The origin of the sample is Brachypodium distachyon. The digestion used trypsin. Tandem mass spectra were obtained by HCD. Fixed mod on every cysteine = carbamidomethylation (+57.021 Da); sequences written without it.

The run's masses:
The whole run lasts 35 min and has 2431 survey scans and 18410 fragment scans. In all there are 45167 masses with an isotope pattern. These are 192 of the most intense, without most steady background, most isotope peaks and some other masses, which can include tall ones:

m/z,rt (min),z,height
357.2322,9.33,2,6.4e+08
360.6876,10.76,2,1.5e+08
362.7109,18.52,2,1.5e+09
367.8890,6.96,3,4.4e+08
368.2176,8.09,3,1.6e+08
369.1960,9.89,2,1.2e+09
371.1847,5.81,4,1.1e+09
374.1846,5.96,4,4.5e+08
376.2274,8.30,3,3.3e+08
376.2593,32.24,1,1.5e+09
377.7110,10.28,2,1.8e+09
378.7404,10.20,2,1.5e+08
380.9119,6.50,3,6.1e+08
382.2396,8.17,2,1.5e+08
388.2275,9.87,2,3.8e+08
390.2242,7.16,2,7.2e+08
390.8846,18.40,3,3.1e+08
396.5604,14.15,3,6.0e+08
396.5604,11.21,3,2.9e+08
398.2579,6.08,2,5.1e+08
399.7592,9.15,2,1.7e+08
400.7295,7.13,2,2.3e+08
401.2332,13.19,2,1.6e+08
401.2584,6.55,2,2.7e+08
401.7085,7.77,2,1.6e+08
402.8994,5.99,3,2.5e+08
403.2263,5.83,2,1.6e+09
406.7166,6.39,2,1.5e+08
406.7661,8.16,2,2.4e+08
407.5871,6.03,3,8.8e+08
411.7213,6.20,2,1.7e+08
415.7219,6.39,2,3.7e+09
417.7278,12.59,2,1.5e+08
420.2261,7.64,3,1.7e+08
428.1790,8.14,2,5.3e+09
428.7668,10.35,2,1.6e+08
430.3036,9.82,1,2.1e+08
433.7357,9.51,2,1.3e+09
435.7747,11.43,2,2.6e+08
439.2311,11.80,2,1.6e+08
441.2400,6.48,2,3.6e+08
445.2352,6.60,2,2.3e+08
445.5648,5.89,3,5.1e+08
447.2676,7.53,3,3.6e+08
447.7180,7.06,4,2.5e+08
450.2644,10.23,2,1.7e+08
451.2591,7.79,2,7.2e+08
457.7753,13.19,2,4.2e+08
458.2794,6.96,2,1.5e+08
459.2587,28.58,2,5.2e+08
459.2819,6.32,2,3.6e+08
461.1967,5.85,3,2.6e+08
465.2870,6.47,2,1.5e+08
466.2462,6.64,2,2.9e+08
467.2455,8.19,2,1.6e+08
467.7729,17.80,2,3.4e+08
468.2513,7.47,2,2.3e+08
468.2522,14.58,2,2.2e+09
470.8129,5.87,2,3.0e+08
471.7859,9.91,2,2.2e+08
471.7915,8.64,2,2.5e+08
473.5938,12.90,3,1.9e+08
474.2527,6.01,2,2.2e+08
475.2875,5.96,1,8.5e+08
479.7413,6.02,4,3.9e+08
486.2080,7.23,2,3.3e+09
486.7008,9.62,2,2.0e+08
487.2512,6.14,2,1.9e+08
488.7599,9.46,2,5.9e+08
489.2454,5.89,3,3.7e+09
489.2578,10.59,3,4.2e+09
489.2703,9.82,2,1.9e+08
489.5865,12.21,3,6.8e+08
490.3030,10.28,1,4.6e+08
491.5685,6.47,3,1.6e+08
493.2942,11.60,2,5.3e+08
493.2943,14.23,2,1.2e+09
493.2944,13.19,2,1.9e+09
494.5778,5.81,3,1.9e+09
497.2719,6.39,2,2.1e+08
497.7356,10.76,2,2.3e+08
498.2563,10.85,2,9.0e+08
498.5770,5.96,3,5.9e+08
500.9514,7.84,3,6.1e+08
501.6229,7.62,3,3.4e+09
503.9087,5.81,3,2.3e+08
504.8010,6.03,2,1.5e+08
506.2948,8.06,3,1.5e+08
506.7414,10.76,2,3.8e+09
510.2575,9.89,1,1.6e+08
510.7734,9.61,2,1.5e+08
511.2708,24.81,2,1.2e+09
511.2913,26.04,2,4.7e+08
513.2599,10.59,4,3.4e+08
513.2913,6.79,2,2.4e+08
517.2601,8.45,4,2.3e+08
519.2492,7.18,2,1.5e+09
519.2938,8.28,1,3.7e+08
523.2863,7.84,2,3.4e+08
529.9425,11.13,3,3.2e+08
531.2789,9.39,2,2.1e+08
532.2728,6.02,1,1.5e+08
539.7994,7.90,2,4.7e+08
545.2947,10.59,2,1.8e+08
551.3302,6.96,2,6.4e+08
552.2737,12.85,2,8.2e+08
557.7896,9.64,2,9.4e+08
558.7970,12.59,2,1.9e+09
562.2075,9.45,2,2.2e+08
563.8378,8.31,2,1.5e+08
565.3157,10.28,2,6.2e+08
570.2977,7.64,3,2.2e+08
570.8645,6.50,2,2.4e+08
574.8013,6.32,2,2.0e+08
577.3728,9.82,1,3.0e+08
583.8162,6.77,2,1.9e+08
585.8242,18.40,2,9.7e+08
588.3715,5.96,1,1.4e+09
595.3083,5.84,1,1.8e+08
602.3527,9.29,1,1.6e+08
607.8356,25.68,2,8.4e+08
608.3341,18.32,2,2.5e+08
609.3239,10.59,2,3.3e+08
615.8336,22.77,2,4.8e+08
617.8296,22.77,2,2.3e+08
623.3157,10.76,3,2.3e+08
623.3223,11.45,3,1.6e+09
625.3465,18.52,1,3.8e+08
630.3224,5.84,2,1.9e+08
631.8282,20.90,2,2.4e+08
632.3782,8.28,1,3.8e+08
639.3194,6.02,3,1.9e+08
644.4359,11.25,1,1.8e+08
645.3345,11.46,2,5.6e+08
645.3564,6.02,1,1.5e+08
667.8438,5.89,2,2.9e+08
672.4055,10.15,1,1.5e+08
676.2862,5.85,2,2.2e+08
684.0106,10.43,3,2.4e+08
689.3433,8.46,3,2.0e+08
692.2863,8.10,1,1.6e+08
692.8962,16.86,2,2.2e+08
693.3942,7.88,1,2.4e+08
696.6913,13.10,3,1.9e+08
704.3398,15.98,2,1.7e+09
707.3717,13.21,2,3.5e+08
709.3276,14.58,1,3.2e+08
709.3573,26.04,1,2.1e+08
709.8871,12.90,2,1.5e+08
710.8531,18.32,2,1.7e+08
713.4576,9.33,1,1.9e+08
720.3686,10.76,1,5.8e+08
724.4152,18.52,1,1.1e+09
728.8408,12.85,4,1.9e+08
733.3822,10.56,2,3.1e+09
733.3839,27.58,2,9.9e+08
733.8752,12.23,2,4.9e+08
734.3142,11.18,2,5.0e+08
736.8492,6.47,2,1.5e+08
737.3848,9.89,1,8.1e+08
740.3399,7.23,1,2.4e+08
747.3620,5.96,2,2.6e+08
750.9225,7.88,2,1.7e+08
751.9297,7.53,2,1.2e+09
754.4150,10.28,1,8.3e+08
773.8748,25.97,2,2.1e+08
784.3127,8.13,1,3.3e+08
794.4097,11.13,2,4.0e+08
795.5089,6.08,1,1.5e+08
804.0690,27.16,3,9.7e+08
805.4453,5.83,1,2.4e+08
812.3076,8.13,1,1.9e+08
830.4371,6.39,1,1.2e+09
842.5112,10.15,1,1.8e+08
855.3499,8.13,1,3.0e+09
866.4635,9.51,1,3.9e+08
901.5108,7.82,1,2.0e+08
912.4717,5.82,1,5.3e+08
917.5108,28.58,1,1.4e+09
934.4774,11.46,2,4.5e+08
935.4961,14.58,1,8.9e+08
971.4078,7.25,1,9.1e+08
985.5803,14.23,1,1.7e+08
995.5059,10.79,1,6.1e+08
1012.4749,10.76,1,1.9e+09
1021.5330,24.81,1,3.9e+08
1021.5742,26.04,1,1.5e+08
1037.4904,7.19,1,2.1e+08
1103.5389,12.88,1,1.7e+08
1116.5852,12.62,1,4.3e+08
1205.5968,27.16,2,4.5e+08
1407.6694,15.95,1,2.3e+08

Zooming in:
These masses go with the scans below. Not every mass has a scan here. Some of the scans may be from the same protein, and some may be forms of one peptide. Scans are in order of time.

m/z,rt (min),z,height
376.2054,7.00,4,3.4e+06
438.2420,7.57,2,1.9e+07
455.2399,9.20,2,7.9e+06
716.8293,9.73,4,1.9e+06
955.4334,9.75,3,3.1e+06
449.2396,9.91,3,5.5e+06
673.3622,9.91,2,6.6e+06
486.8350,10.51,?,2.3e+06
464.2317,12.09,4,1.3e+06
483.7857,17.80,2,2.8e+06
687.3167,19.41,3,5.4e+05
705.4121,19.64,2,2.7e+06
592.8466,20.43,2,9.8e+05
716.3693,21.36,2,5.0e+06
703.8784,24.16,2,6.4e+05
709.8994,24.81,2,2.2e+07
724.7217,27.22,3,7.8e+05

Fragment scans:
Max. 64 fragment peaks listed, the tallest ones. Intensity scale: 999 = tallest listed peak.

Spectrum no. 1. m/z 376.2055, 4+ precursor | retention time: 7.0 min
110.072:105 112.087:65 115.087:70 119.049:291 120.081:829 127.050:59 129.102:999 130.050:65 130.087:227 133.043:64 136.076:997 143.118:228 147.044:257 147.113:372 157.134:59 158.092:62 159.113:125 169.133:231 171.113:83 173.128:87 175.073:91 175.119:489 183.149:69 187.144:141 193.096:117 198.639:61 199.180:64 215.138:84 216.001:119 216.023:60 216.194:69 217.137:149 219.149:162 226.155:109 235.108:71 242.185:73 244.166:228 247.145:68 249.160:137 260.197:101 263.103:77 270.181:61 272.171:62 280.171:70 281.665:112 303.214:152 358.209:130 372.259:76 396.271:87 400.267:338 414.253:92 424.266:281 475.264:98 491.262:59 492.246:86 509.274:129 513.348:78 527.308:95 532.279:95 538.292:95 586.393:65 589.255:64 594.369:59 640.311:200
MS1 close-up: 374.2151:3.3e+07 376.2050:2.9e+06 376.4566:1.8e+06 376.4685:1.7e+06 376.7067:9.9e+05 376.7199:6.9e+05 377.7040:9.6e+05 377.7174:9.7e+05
Putative peptide: VFDSPEGEKIPKR - high, 99%
Protein: MBD domain-containing protein (LOC100825551, I1IMB4)
Fragment ions: {"imm R-NH3": 112.09, "imm F": 120.08, "y1-NH3": 158.09, "y1": 175.12, "a2": 219.15, "b2": 247.15, "y2": 303.21, "y3": 400.27, "y4": 513.35, "y9++": 527.31}

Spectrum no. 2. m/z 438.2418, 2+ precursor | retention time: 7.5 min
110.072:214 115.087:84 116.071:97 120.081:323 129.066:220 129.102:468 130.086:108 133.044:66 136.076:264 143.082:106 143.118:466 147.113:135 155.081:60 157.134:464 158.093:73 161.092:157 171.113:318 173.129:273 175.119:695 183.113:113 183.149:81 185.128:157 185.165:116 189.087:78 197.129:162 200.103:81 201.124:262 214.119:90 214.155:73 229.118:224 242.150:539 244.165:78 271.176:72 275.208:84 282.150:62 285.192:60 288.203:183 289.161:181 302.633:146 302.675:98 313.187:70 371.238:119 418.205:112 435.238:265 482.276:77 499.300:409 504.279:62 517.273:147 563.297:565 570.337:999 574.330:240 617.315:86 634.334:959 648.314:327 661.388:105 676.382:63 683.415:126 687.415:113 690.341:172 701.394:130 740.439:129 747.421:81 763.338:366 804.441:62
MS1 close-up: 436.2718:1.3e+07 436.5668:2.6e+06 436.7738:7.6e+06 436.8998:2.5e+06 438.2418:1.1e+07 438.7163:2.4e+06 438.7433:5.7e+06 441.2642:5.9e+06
Putative peptide: AGLAQM(+15.99)LR - high, 99%
Protein: PdxS/SNZ N-terminal domain-containing protein (LOC100842713, I1H4K1)
Fragment ions: {"b2": 129.07, "y1-NH3": 158.09, "y1": 175.12, "a3": 214.16, "b3": 242.15, "y2-NH3": 271.18, "y4++": 282.15, "a4": 285.19, "y2": 288.20, "b4": 313.19, "y3-CH4SO": 371.24, "y3": 435.24, "y4-CH4SO": 499.30, "y4": 563.30, "y5-CH4SO": 570.34, "y5": 634.33, "y6-CH4SO": 683.42, "y7-CH4SO": 740.44, "y6": 747.42, "y7": 804.44}
Further peaks fit a co-eluting peptide: IDMVENR, charge 2, m/z 438.72; its peaks: b2 229.12, y2 289.16, y3 418.21, y4 517.27, y5 648.31, y6 763.34

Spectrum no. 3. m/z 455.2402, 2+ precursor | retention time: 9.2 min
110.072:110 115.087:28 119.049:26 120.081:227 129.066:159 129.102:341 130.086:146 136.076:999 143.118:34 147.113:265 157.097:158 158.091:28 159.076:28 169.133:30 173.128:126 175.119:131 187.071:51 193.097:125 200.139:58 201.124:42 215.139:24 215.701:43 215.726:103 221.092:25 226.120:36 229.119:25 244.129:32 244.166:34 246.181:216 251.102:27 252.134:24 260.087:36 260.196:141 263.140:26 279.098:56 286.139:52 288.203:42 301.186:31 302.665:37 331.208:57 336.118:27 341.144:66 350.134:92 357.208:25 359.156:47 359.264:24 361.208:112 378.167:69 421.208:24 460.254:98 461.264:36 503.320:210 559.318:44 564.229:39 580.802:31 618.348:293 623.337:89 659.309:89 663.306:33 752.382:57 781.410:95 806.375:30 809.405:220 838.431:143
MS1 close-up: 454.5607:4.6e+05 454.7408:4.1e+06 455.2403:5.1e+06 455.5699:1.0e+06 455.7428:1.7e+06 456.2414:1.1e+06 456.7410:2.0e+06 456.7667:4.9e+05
Putative peptide: AGYDGSVLK - high, 99%
Protein: Uncharacterized protein (LOC100823036, I1GT57)
Fragment ions: {"b2": 129.07, "y1-H2O": 129.10, "y1-NH3": 130.09, "imm Y": 136.08, "y1": 147.11, "internal GY-CO": 193.10, "y4-NH3++": 215.14, "internal GY": 221.09, "internal GSV-H2O": 226.12, "internal GSV": 244.13, "internal YD-CO": 251.10, "internal DGS": 260.09, "y2": 260.20, "internal YD": 279.10, "internal GYD": 336.12, "internal DGSV": 359.16, "y3": 359.26, "y5": 503.32, "y6": 618.35, "y7": 781.41, "y8": 838.43}
Further peaks fit a co-eluting peptide: VGEYVDVK, charge 2, m/z 454.74; its peaks: b2 157.10, y2 246.18, b3 286.14, y3 361.21, y5 623.34, y6 752.38, y7 809.41

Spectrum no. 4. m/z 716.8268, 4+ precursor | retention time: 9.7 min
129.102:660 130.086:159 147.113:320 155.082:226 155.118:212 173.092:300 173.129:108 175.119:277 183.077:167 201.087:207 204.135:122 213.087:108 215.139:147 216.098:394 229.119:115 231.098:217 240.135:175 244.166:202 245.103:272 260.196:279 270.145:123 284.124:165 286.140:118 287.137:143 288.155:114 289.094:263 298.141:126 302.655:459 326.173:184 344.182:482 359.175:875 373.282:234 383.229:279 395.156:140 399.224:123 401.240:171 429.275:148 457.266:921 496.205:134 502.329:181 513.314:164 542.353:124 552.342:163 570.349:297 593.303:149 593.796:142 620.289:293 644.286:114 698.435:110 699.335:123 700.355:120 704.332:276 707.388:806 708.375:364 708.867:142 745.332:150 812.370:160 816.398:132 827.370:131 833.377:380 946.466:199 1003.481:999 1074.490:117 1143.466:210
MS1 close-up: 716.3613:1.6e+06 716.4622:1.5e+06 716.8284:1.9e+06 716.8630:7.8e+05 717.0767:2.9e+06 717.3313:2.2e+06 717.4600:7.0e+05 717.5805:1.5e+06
Putative peptide: EATETEEAKDAETGKEAEEVPSEDAAK - low, 60%
Protein: MBD domain-containing protein (LOC100825551, I1IMB4), if the peptide is right
Fragment ions: {"y1-H2O": 129.10, "y1-NH3": 130.09, "y1": 147.11, "a2": 173.09, "b2-H2O": 183.08, "b2": 201.09, "b3-H2O": 284.12, "y7++": 359.18, "y6": 620.29, "y7-H2O": 699.34, "y10": 1074.49}

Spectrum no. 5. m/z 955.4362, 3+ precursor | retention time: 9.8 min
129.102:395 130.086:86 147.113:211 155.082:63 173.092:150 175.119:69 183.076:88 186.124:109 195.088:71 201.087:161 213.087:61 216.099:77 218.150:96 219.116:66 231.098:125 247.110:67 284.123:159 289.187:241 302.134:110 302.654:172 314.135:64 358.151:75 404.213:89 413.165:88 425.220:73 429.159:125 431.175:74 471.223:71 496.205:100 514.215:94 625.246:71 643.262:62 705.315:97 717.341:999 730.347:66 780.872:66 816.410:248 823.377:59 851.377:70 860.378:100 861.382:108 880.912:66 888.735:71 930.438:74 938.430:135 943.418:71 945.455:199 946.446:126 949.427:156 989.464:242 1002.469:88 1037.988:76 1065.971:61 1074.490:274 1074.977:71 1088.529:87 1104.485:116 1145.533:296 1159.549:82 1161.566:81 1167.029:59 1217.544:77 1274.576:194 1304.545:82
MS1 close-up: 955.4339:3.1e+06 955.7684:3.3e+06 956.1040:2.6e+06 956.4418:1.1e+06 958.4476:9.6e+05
Putative peptide: EATETEEAKDAETGKEAEEVPSEDAAK - high, 99%
Protein: MBD domain-containing protein (LOC100825551, I1IMB4)
Fragment ions: {"y1-H2O": 129.10, "y1-NH3": 130.09, "y1": 147.11, "a2": 173.09, "b2-H2O": 183.08, "internal GK": 186.12, "b2": 201.09, "internal TE-H2O": 213.09, "y2": 218.15, "internal TE": 231.10, "b3-H2O": 284.12, "y3": 289.19, "b3": 302.13, "internal PSE": 314.14, "y4": 404.21, "b4-H2O": 413.17, "internal PSED": 429.16, "b4": 431.18, "b5-H2O": 514.22, "b6-H2O": 643.26, "y7": 717.34, "y14++": 730.35, "y15++": 780.87, "y8": 816.41, "b16-H2O++": 851.38, "b16++": 860.38, "y17++": 880.91, "y25+++": 888.74, "y18++": 938.43, "y9": 945.46, "precursor-H2O+++": 949.43, "y19++": 1002.47, "y20++": 1037.99, "b20-NH3++": 1065.97, "y10": 1074.49, "y11": 1145.53, "y22++": 1167.03, "y23++": 1217.54, "y12": 1274.58, "b12": 1304.55}

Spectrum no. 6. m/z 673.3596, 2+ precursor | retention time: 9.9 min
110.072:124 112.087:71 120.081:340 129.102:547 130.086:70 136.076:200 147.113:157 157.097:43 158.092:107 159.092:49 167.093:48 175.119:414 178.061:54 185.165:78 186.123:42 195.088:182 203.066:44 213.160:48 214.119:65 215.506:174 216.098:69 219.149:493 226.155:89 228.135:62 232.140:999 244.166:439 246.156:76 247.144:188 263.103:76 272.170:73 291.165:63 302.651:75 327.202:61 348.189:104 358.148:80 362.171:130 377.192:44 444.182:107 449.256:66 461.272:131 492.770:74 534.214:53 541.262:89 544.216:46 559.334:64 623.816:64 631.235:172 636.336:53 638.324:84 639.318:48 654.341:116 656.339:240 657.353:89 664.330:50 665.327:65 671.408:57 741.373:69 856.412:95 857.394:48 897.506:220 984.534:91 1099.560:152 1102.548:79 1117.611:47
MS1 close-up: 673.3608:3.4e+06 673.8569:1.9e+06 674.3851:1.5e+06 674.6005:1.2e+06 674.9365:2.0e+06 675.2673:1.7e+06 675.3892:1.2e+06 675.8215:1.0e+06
Putative peptide: VFDSPEGEKIPK - high, 99%
Protein: MBD domain-containing protein (LOC100825551, I1IMB4)
Fragment ions: {"imm F": 120.08, "y1-H2O": 129.10, "y1-NH3": 130.09, "y1": 147.11, "a2": 219.15, "y2-H2O": 226.16, "y2": 244.17, "b2": 247.14, "y6-H2O++": 327.20, "b3": 362.17, "y8++": 449.26, "y9++": 492.77, "internal PEGEK": 541.26, "y11++": 623.82, "internal PEGEKI": 654.34, "y6": 671.41, "y8": 897.51, "y9": 984.53, "y10": 1099.56, "b10": 1102.55}

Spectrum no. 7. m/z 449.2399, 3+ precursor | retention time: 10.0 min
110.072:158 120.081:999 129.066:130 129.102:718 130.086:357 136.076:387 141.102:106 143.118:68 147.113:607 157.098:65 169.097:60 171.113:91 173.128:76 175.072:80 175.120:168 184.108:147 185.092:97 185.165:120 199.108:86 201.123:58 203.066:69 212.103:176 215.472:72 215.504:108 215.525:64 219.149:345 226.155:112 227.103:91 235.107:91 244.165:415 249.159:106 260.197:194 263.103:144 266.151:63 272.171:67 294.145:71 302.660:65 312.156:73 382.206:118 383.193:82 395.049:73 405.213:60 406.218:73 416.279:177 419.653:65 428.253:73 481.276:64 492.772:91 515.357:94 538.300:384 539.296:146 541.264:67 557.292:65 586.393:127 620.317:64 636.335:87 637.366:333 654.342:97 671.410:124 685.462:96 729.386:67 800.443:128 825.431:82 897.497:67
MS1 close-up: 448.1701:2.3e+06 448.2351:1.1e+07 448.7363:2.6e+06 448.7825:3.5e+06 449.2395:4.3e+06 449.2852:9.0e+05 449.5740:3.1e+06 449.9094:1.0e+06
Same neutral mass as scan 6, in a different charge state and at about the same time. The peaks in common include scan 6's y1, y2, y6, y8 and y9++.
Putative peptide: VFDSPEGEKIPK - high, 99%
Protein: MBD domain-containing protein (LOC100825551, I1IMB4)
Fragment ions: {"imm F": 120.08, "y1-H2O": 129.10, "y1-NH3": 130.09, "y1": 147.11, "a2": 219.15, "y2-H2O": 226.16, "y2": 244.17, "internal GEKI": 428.25, "y9++": 492.77, "internal PEGEK": 541.26, "internal PEGEKI": 654.34, "y6": 671.41, "y8": 897.50}

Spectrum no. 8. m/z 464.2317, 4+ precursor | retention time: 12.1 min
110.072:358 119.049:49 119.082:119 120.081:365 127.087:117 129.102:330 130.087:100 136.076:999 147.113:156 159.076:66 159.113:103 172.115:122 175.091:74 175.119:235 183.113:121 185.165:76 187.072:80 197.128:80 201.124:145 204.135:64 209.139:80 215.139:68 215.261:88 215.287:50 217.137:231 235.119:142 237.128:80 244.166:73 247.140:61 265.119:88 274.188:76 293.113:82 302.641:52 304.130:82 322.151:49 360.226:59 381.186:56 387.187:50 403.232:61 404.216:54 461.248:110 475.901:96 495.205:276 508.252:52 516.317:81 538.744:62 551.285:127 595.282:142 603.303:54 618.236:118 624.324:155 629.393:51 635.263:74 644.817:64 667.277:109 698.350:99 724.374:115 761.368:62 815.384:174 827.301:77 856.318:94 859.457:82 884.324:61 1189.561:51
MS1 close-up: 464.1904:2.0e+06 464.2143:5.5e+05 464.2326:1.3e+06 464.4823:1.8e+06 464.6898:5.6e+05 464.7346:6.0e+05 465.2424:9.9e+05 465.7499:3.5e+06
Putative peptide: MLSPHVLGEEHYNTAR - high, 99%
Protein: ATP synthase subunit beta (LOC100835839, I1HGP9)
Fragment ions: {"imm H": 110.07, "imm Y": 136.08, "y1": 175.12, "a2": 217.14, "internal SPH": 322.15, "y6++": 381.19, "y4": 461.25, "y12+++": 475.90, "y13+++": 508.25, "y9++": 538.74, "y10++": 595.28, "y11++": 644.82, "y6": 761.37, "y10": 1189.56}

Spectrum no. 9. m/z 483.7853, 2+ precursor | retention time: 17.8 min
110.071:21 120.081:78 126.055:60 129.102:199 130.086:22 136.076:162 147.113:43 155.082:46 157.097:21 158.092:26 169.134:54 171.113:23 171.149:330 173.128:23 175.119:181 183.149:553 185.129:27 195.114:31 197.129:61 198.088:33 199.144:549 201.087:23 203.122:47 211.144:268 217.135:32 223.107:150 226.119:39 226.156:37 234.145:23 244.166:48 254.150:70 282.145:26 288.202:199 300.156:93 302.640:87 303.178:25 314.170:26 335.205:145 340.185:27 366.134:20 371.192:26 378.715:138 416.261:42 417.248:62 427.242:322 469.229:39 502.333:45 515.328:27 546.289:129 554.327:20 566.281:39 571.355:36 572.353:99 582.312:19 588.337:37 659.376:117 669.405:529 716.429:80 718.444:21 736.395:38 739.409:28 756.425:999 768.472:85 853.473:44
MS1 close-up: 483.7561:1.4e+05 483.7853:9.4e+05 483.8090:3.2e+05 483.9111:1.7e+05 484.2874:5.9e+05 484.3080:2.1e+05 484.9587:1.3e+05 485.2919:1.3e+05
Putative peptide: LPPIEEIR - high, 99%
Protein: Uncharacterized protein (LOC100823036, I1GT57)
Fragment ions: {"y1-NH3": 158.09, "y1": 175.12, "a2": 183.15, "internal PP": 195.11, "b2": 211.14, "y2": 288.20, "internal PIE": 340.19, "y6++": 378.72, "y3": 417.25, "y7++": 427.24, "internal PIEE": 469.23, "y4": 546.29, "internal PPIEE": 566.28, "internal PIEEI": 582.31, "y5": 659.38, "y6-NH3": 739.41, "y6": 756.43, "y7": 853.47}

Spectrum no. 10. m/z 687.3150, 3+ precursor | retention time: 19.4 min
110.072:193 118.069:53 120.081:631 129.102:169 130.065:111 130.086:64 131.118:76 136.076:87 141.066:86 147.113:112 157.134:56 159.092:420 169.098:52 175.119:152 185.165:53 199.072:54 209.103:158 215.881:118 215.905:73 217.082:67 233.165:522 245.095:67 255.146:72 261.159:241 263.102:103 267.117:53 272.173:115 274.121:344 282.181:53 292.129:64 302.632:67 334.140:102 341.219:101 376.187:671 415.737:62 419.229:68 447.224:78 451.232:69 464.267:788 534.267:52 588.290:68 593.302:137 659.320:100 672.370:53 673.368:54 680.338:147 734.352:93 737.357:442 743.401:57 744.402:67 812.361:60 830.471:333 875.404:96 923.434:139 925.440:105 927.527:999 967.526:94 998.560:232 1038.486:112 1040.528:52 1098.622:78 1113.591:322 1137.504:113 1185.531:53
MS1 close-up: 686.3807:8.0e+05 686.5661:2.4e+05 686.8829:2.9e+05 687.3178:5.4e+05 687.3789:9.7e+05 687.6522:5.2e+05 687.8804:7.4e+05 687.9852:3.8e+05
Putative peptide: AHPGGPAASEFDWGSGYTPR - high, 99%
Protein: MBD domain-containing protein (LOC100825551, I1IMB4)
Fragment ions: {"imm H": 110.07, "imm F": 120.08, "imm Y": 136.08, "imm W": 159.09, "y1": 175.12, "b2": 209.10, "y2-NH3": 255.15, "y2": 272.17, "internal PGGPAA": 451.23, "b7": 588.29, "y5": 593.30, "b8": 659.32, "y6": 680.34, "y7": 737.36, "y15-NH3++": 812.36, "b10": 875.40, "y8": 923.43, "b12": 1137.50, "y10": 1185.53}
Further peaks fit a co-eluting peptide: ICVAALASPNAVGK, charge 2, m/z 685.88; its peaks: y1 147.11, b2 274.12, y7 672.37, y8 743.40, y10 927.53, y11 998.56

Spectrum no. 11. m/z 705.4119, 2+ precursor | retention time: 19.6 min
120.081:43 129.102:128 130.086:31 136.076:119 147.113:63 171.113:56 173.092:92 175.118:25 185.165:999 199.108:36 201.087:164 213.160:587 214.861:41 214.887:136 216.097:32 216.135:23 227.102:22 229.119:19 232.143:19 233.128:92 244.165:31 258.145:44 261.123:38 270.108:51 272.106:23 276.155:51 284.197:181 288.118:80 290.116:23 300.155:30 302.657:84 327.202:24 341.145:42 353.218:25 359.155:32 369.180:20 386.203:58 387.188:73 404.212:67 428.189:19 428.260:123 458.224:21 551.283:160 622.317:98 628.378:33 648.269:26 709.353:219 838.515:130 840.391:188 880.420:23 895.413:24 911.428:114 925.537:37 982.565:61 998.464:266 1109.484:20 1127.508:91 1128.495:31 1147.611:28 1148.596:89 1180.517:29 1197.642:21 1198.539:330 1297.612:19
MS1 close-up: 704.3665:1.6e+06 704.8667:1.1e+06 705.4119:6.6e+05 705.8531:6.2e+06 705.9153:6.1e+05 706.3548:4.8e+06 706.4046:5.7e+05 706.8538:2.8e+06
Putative peptide: VLNTGSPITVPVGR - high, 99%
Protein: ATP synthase subunit beta (LOC100835839, I1HGP9)
Fragment ions: {"y1": 175.12, "a2": 185.17, "b2": 213.16, "y2": 232.14, "b3": 327.20, "internal VPVG": 353.22, "internal LNTG": 386.20, "y4": 428.26, "y6": 628.38, "y8": 838.52, "y9": 925.54, "b10": 982.57, "y12": 1197.64}

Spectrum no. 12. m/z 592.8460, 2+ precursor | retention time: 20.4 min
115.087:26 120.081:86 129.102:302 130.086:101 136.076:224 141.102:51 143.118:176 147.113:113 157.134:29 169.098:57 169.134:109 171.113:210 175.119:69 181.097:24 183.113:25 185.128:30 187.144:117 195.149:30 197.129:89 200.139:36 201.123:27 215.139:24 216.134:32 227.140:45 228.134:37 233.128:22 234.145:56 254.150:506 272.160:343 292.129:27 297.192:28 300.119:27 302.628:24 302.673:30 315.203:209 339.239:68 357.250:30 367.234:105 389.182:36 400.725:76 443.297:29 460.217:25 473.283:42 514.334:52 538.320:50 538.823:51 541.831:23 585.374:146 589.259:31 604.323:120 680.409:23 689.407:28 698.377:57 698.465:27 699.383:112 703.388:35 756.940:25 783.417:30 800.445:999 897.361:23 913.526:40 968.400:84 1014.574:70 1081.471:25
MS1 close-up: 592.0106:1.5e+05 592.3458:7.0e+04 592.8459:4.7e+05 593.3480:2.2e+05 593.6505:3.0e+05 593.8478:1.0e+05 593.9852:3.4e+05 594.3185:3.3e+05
Putative peptide: AVTIPVMAK(+27.99)AR - fairly high, 90%
Protein: PdxS/SNZ N-terminal domain-containing protein (LOC100842713, I1H4K1)
Fragment ions: {"a2": 143.12, "internal PV-CO": 169.13, "b2": 171.11, "y1": 175.12, "internal VT-H2O": 183.11, "internal TI-CO": 187.14, "internal PV": 197.13, "internal AK(+27.99)-CO": 200.14, "internal VT": 201.12, "internal TI": 215.14, "internal AK(+27.99)": 228.13, "b3-H2O": 254.15, "b3": 272.16, "b4-H2O": 367.23, "y7++": 400.73, "y4": 473.28, "y5": 604.32, "y6": 703.39, "y7-NH3": 783.42, "y7": 800.45, "y8": 913.53, "y9": 1014.57}

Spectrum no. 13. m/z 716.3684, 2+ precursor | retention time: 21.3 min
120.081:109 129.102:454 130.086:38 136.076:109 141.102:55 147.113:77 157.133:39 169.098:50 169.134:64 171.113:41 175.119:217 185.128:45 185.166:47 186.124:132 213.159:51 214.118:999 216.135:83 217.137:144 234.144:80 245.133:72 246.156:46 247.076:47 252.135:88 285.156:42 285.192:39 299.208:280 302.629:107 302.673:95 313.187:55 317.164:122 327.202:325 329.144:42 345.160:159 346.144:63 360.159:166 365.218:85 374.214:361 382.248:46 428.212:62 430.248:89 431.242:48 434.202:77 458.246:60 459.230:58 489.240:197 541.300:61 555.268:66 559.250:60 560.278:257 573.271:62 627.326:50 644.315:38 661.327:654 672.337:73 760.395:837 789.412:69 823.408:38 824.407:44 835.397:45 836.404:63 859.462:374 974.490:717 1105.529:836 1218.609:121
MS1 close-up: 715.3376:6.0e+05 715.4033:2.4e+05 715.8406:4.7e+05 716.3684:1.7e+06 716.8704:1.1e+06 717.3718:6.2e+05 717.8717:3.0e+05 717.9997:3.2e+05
Putative peptide: GGVIMDVVTADQAR - high, 99%
Protein: PdxS/SNZ N-terminal domain-containing protein (LOC100842713, I1H4K1)
Fragment ions: {"y1": 175.12, "internal VI-CO": 185.17, "a3": 186.12, "internal VI": 213.16, "b3": 214.12, "internal IM-CO": 217.14, "internal IM": 245.13, "y2": 246.16, "internal MD": 247.08, "a4": 299.21, "b4": 327.20, "internal MDV": 346.14, "internal IMD": 360.16, "y3": 374.21, "a5": 430.25, "b5": 458.25, "y4": 489.24, "y5": 560.28, "b6": 573.27, "y6": 661.33, "b7": 672.34, "y7": 760.40, "y8": 859.46, "y9": 974.49, "y10": 1105.53, "y11": 1218.61}

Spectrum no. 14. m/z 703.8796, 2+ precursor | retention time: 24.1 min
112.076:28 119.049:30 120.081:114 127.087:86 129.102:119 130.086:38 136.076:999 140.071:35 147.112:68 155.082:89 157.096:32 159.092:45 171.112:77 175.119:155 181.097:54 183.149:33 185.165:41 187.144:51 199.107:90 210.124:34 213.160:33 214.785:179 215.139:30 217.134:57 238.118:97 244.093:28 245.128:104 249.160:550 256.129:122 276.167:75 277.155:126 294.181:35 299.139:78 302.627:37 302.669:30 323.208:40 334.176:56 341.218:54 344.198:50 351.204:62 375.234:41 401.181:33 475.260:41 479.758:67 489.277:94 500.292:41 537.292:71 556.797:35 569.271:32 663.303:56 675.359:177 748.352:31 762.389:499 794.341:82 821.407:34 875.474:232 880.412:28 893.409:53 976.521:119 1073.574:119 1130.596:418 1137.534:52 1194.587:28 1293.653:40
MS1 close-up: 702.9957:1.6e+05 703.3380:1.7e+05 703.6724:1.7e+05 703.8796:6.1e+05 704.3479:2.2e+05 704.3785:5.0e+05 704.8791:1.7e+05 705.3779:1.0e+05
Putative peptide: LYGPTLSWNVTR - high, 99%
Protein: glutathione transferase (LOC100831129, I1HRW7)
Fragment ions: {"internal GP-CO": 127.09, "imm Y": 136.08, "internal GP": 155.08, "imm W": 159.09, "internal PT-CO": 171.11, "y1": 175.12, "internal PT-H2O": 181.10, "internal TL-CO": 187.14, "internal PT": 199.11, "internal TL": 215.14, "internal GPT-H2O": 238.12, "a2": 249.16, "internal GPT": 256.13, "y2": 276.17, "b2": 277.16, "b3": 334.18, "y3": 375.23, "y8-H2O++": 479.76, "y4": 489.28, "y9++": 537.29, "y10-H2O++": 556.80, "y5": 675.36, "y6": 762.39, "y7": 875.47, "y8": 976.52, "y9": 1073.57, "y10": 1130.60, "y11": 1293.65}

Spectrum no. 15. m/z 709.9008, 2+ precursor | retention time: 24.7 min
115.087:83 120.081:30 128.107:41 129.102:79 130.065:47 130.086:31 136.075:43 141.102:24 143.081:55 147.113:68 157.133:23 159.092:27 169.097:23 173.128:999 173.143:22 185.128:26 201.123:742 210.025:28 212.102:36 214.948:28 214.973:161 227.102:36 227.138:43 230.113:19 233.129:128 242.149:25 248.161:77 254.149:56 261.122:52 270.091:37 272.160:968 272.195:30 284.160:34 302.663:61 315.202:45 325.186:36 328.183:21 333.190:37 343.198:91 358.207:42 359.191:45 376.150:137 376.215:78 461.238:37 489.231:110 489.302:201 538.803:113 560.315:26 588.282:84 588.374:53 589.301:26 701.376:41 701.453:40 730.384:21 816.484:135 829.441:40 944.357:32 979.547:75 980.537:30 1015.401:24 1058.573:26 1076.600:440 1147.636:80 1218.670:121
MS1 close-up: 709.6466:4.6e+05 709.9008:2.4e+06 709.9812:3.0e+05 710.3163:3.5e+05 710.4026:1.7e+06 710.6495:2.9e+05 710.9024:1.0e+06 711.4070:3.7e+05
Putative peptide: SIAAPYDLVLQTK - high, 99%
Protein: PdxS/SNZ N-terminal domain-containing protein (LOC100842713, I1H4K1)
Fragment ions: {"internal AA-CO": 115.09, "y1-H2O": 129.10, "y1-NH3": 130.09, "imm Y": 136.08, "internal AP-CO": 141.10, "internal AA": 143.08, "y1": 147.11, "internal IA-CO": 157.13, "internal AP": 169.10, "a2": 173.13, "internal IA": 185.13, "b2": 201.12, "internal QT-H2O": 212.10, "internal QT": 230.11, "internal PY-CO": 233.13, "internal LQ": 242.15, "y2": 248.16, "b3-H2O": 254.15, "internal PY": 261.12, "b3": 272.16, "a4": 315.20, "b4-H2O": 325.19, "b4": 343.20, "y3-H2O": 358.21, "y3-NH3": 359.19, "internal PYD": 376.15, "y3": 376.22, "internal PYDL": 489.23, "y4": 489.30, "y9++": 538.80, "y5": 588.37, "y6": 701.45, "y7": 816.48, "y8": 979.55, "y9": 1076.60, "y10": 1147.64, "y11": 1218.67}

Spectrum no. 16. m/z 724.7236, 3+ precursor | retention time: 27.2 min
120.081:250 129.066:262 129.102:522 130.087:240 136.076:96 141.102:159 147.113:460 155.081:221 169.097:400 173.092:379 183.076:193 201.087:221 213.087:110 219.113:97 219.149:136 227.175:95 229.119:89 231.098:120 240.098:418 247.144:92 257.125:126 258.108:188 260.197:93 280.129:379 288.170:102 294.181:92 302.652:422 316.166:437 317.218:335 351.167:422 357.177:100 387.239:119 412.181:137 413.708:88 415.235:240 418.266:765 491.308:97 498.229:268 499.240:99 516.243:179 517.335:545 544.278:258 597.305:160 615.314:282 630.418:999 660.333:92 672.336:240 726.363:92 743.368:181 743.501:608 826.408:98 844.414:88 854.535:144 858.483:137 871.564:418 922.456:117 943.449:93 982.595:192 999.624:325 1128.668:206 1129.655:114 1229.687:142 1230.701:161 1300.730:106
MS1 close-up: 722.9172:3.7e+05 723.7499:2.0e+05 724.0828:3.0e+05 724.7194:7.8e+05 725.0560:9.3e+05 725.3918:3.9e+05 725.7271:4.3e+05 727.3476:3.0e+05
Putative peptide: EAPAFVEQATEQQILVTGIK - high, 99%
Protein: ATP synthase subunit beta (LOC100835839, I1HGP9)
Fragment ions: {"imm F": 120.08, "y1-H2O": 129.10, "y1-NH3": 130.09, "internal AP-CO": 141.10, "y1": 147.11, "internal AP": 169.10, "a2": 173.09, "b2-H2O": 183.08, "b2": 201.09, "internal TE-H2O": 213.09, "internal AF": 219.11, "internal FV-CO": 219.15, "internal IL": 227.18, "internal VE": 229.12, "internal TE": 231.10, "internal EQ-H2O": 240.10, "internal FV": 247.14, "internal QQ": 257.13, "internal EQ": 258.11, "y2": 260.20, "b3-H2O": 280.13, "internal PAF": 316.17, "y3": 317.22, "b4-H2O": 351.17, "internal VEQ": 357.18, "internal PAFV": 415.24, "y4": 418.27, "y9-H2O++": 491.31, "b5-H2O": 498.23, "b5": 516.24, "y5": 517.34, "internal PAFVE": 544.28, "b6-H2O": 597.31, "b6": 615.31, "y6": 630.42, "internal PAFVEQ": 672.34, "y7": 743.50, "y8-NH3": 854.54, "y8": 871.56, "b9": 943.45, "y9-NH3": 982.60, "y9": 999.62, "y10": 1128.67}

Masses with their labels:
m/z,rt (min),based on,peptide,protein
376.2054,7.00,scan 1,VFDSPEGEKIPKR,MBD domain-containing protein (I1IMB4)
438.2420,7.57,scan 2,AGLAQM(+15.99)LR,PdxS/SNZ N-terminal domain-containing protein (I1H4K1)
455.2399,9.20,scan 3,AGYDGSVLK,Uncharacterized protein (I1GT57)
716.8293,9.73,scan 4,EATETEEAKDAETGKEAEEVPSEDAAK (uncertain),"MBD domain-containing protein (I1IMB4), if the peptide is right"
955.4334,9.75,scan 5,EATETEEAKDAETGKEAEEVPSEDAAK,MBD domain-containing protein (I1IMB4)
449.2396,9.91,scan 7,VFDSPEGEKIPK,MBD domain-containing protein (I1IMB4)
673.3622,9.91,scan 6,VFDSPEGEKIPK,MBD domain-containing protein (I1IMB4)
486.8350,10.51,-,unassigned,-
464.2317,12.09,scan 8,MLSPHVLGEEHYNTAR,ATP synthase subunit beta (I1HGP9)
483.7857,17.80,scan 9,LPPIEEIR,Uncharacterized protein (I1GT57)
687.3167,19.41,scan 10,AHPGGPAASEFDWGSGYTPR,MBD domain-containing protein (I1IMB4)
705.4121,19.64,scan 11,VLNTGSPITVPVGR,ATP synthase subunit beta (I1HGP9)
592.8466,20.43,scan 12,AVTIPVMAK(+27.99)AR,PdxS/SNZ N-terminal domain-containing protein (I1H4K1)
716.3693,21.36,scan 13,GGVIMDVVTADQAR,PdxS/SNZ N-terminal domain-containing protein (I1H4K1)
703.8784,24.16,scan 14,LYGPTLSWNVTR,glutathione transferase (I1HRW7)
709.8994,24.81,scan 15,SIAAPYDLVLQTK,PdxS/SNZ N-terminal domain-containing protein (I1H4K1)
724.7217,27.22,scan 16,EAPAFVEQATEQQILVTGIK,ATP synthase subunit beta (I1HGP9)

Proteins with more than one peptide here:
- Scans 1, 5, 6, 7 and 10: 4 peptides of MBD domain-containing protein (LOC100825551, I1IMB4). These scans cover residues 66-85, 96-108 and 123-149 of its 353 residues. Scan 4 may belong here too.
- Scans 2, 12, 13 and 15: 4 peptides of PdxS/SNZ N-terminal domain-containing protein (LOC100842713, I1H4K1). These scans cover residues 31-52, 93-103 and 208-220 of its 313 residues.
- Scans 3 and 9: 2 peptides of Uncharacterized protein (LOC100823036, I1GT57). These scans cover residues 98-105 and 301-309 of its 343 residues.
- Scans 8, 11 and 16: 3 peptides of ATP synthase subunit beta (LOC100835839, I1HGP9). These scans cover residues 148-161, 192-211 and 432-447 of its 553 residues.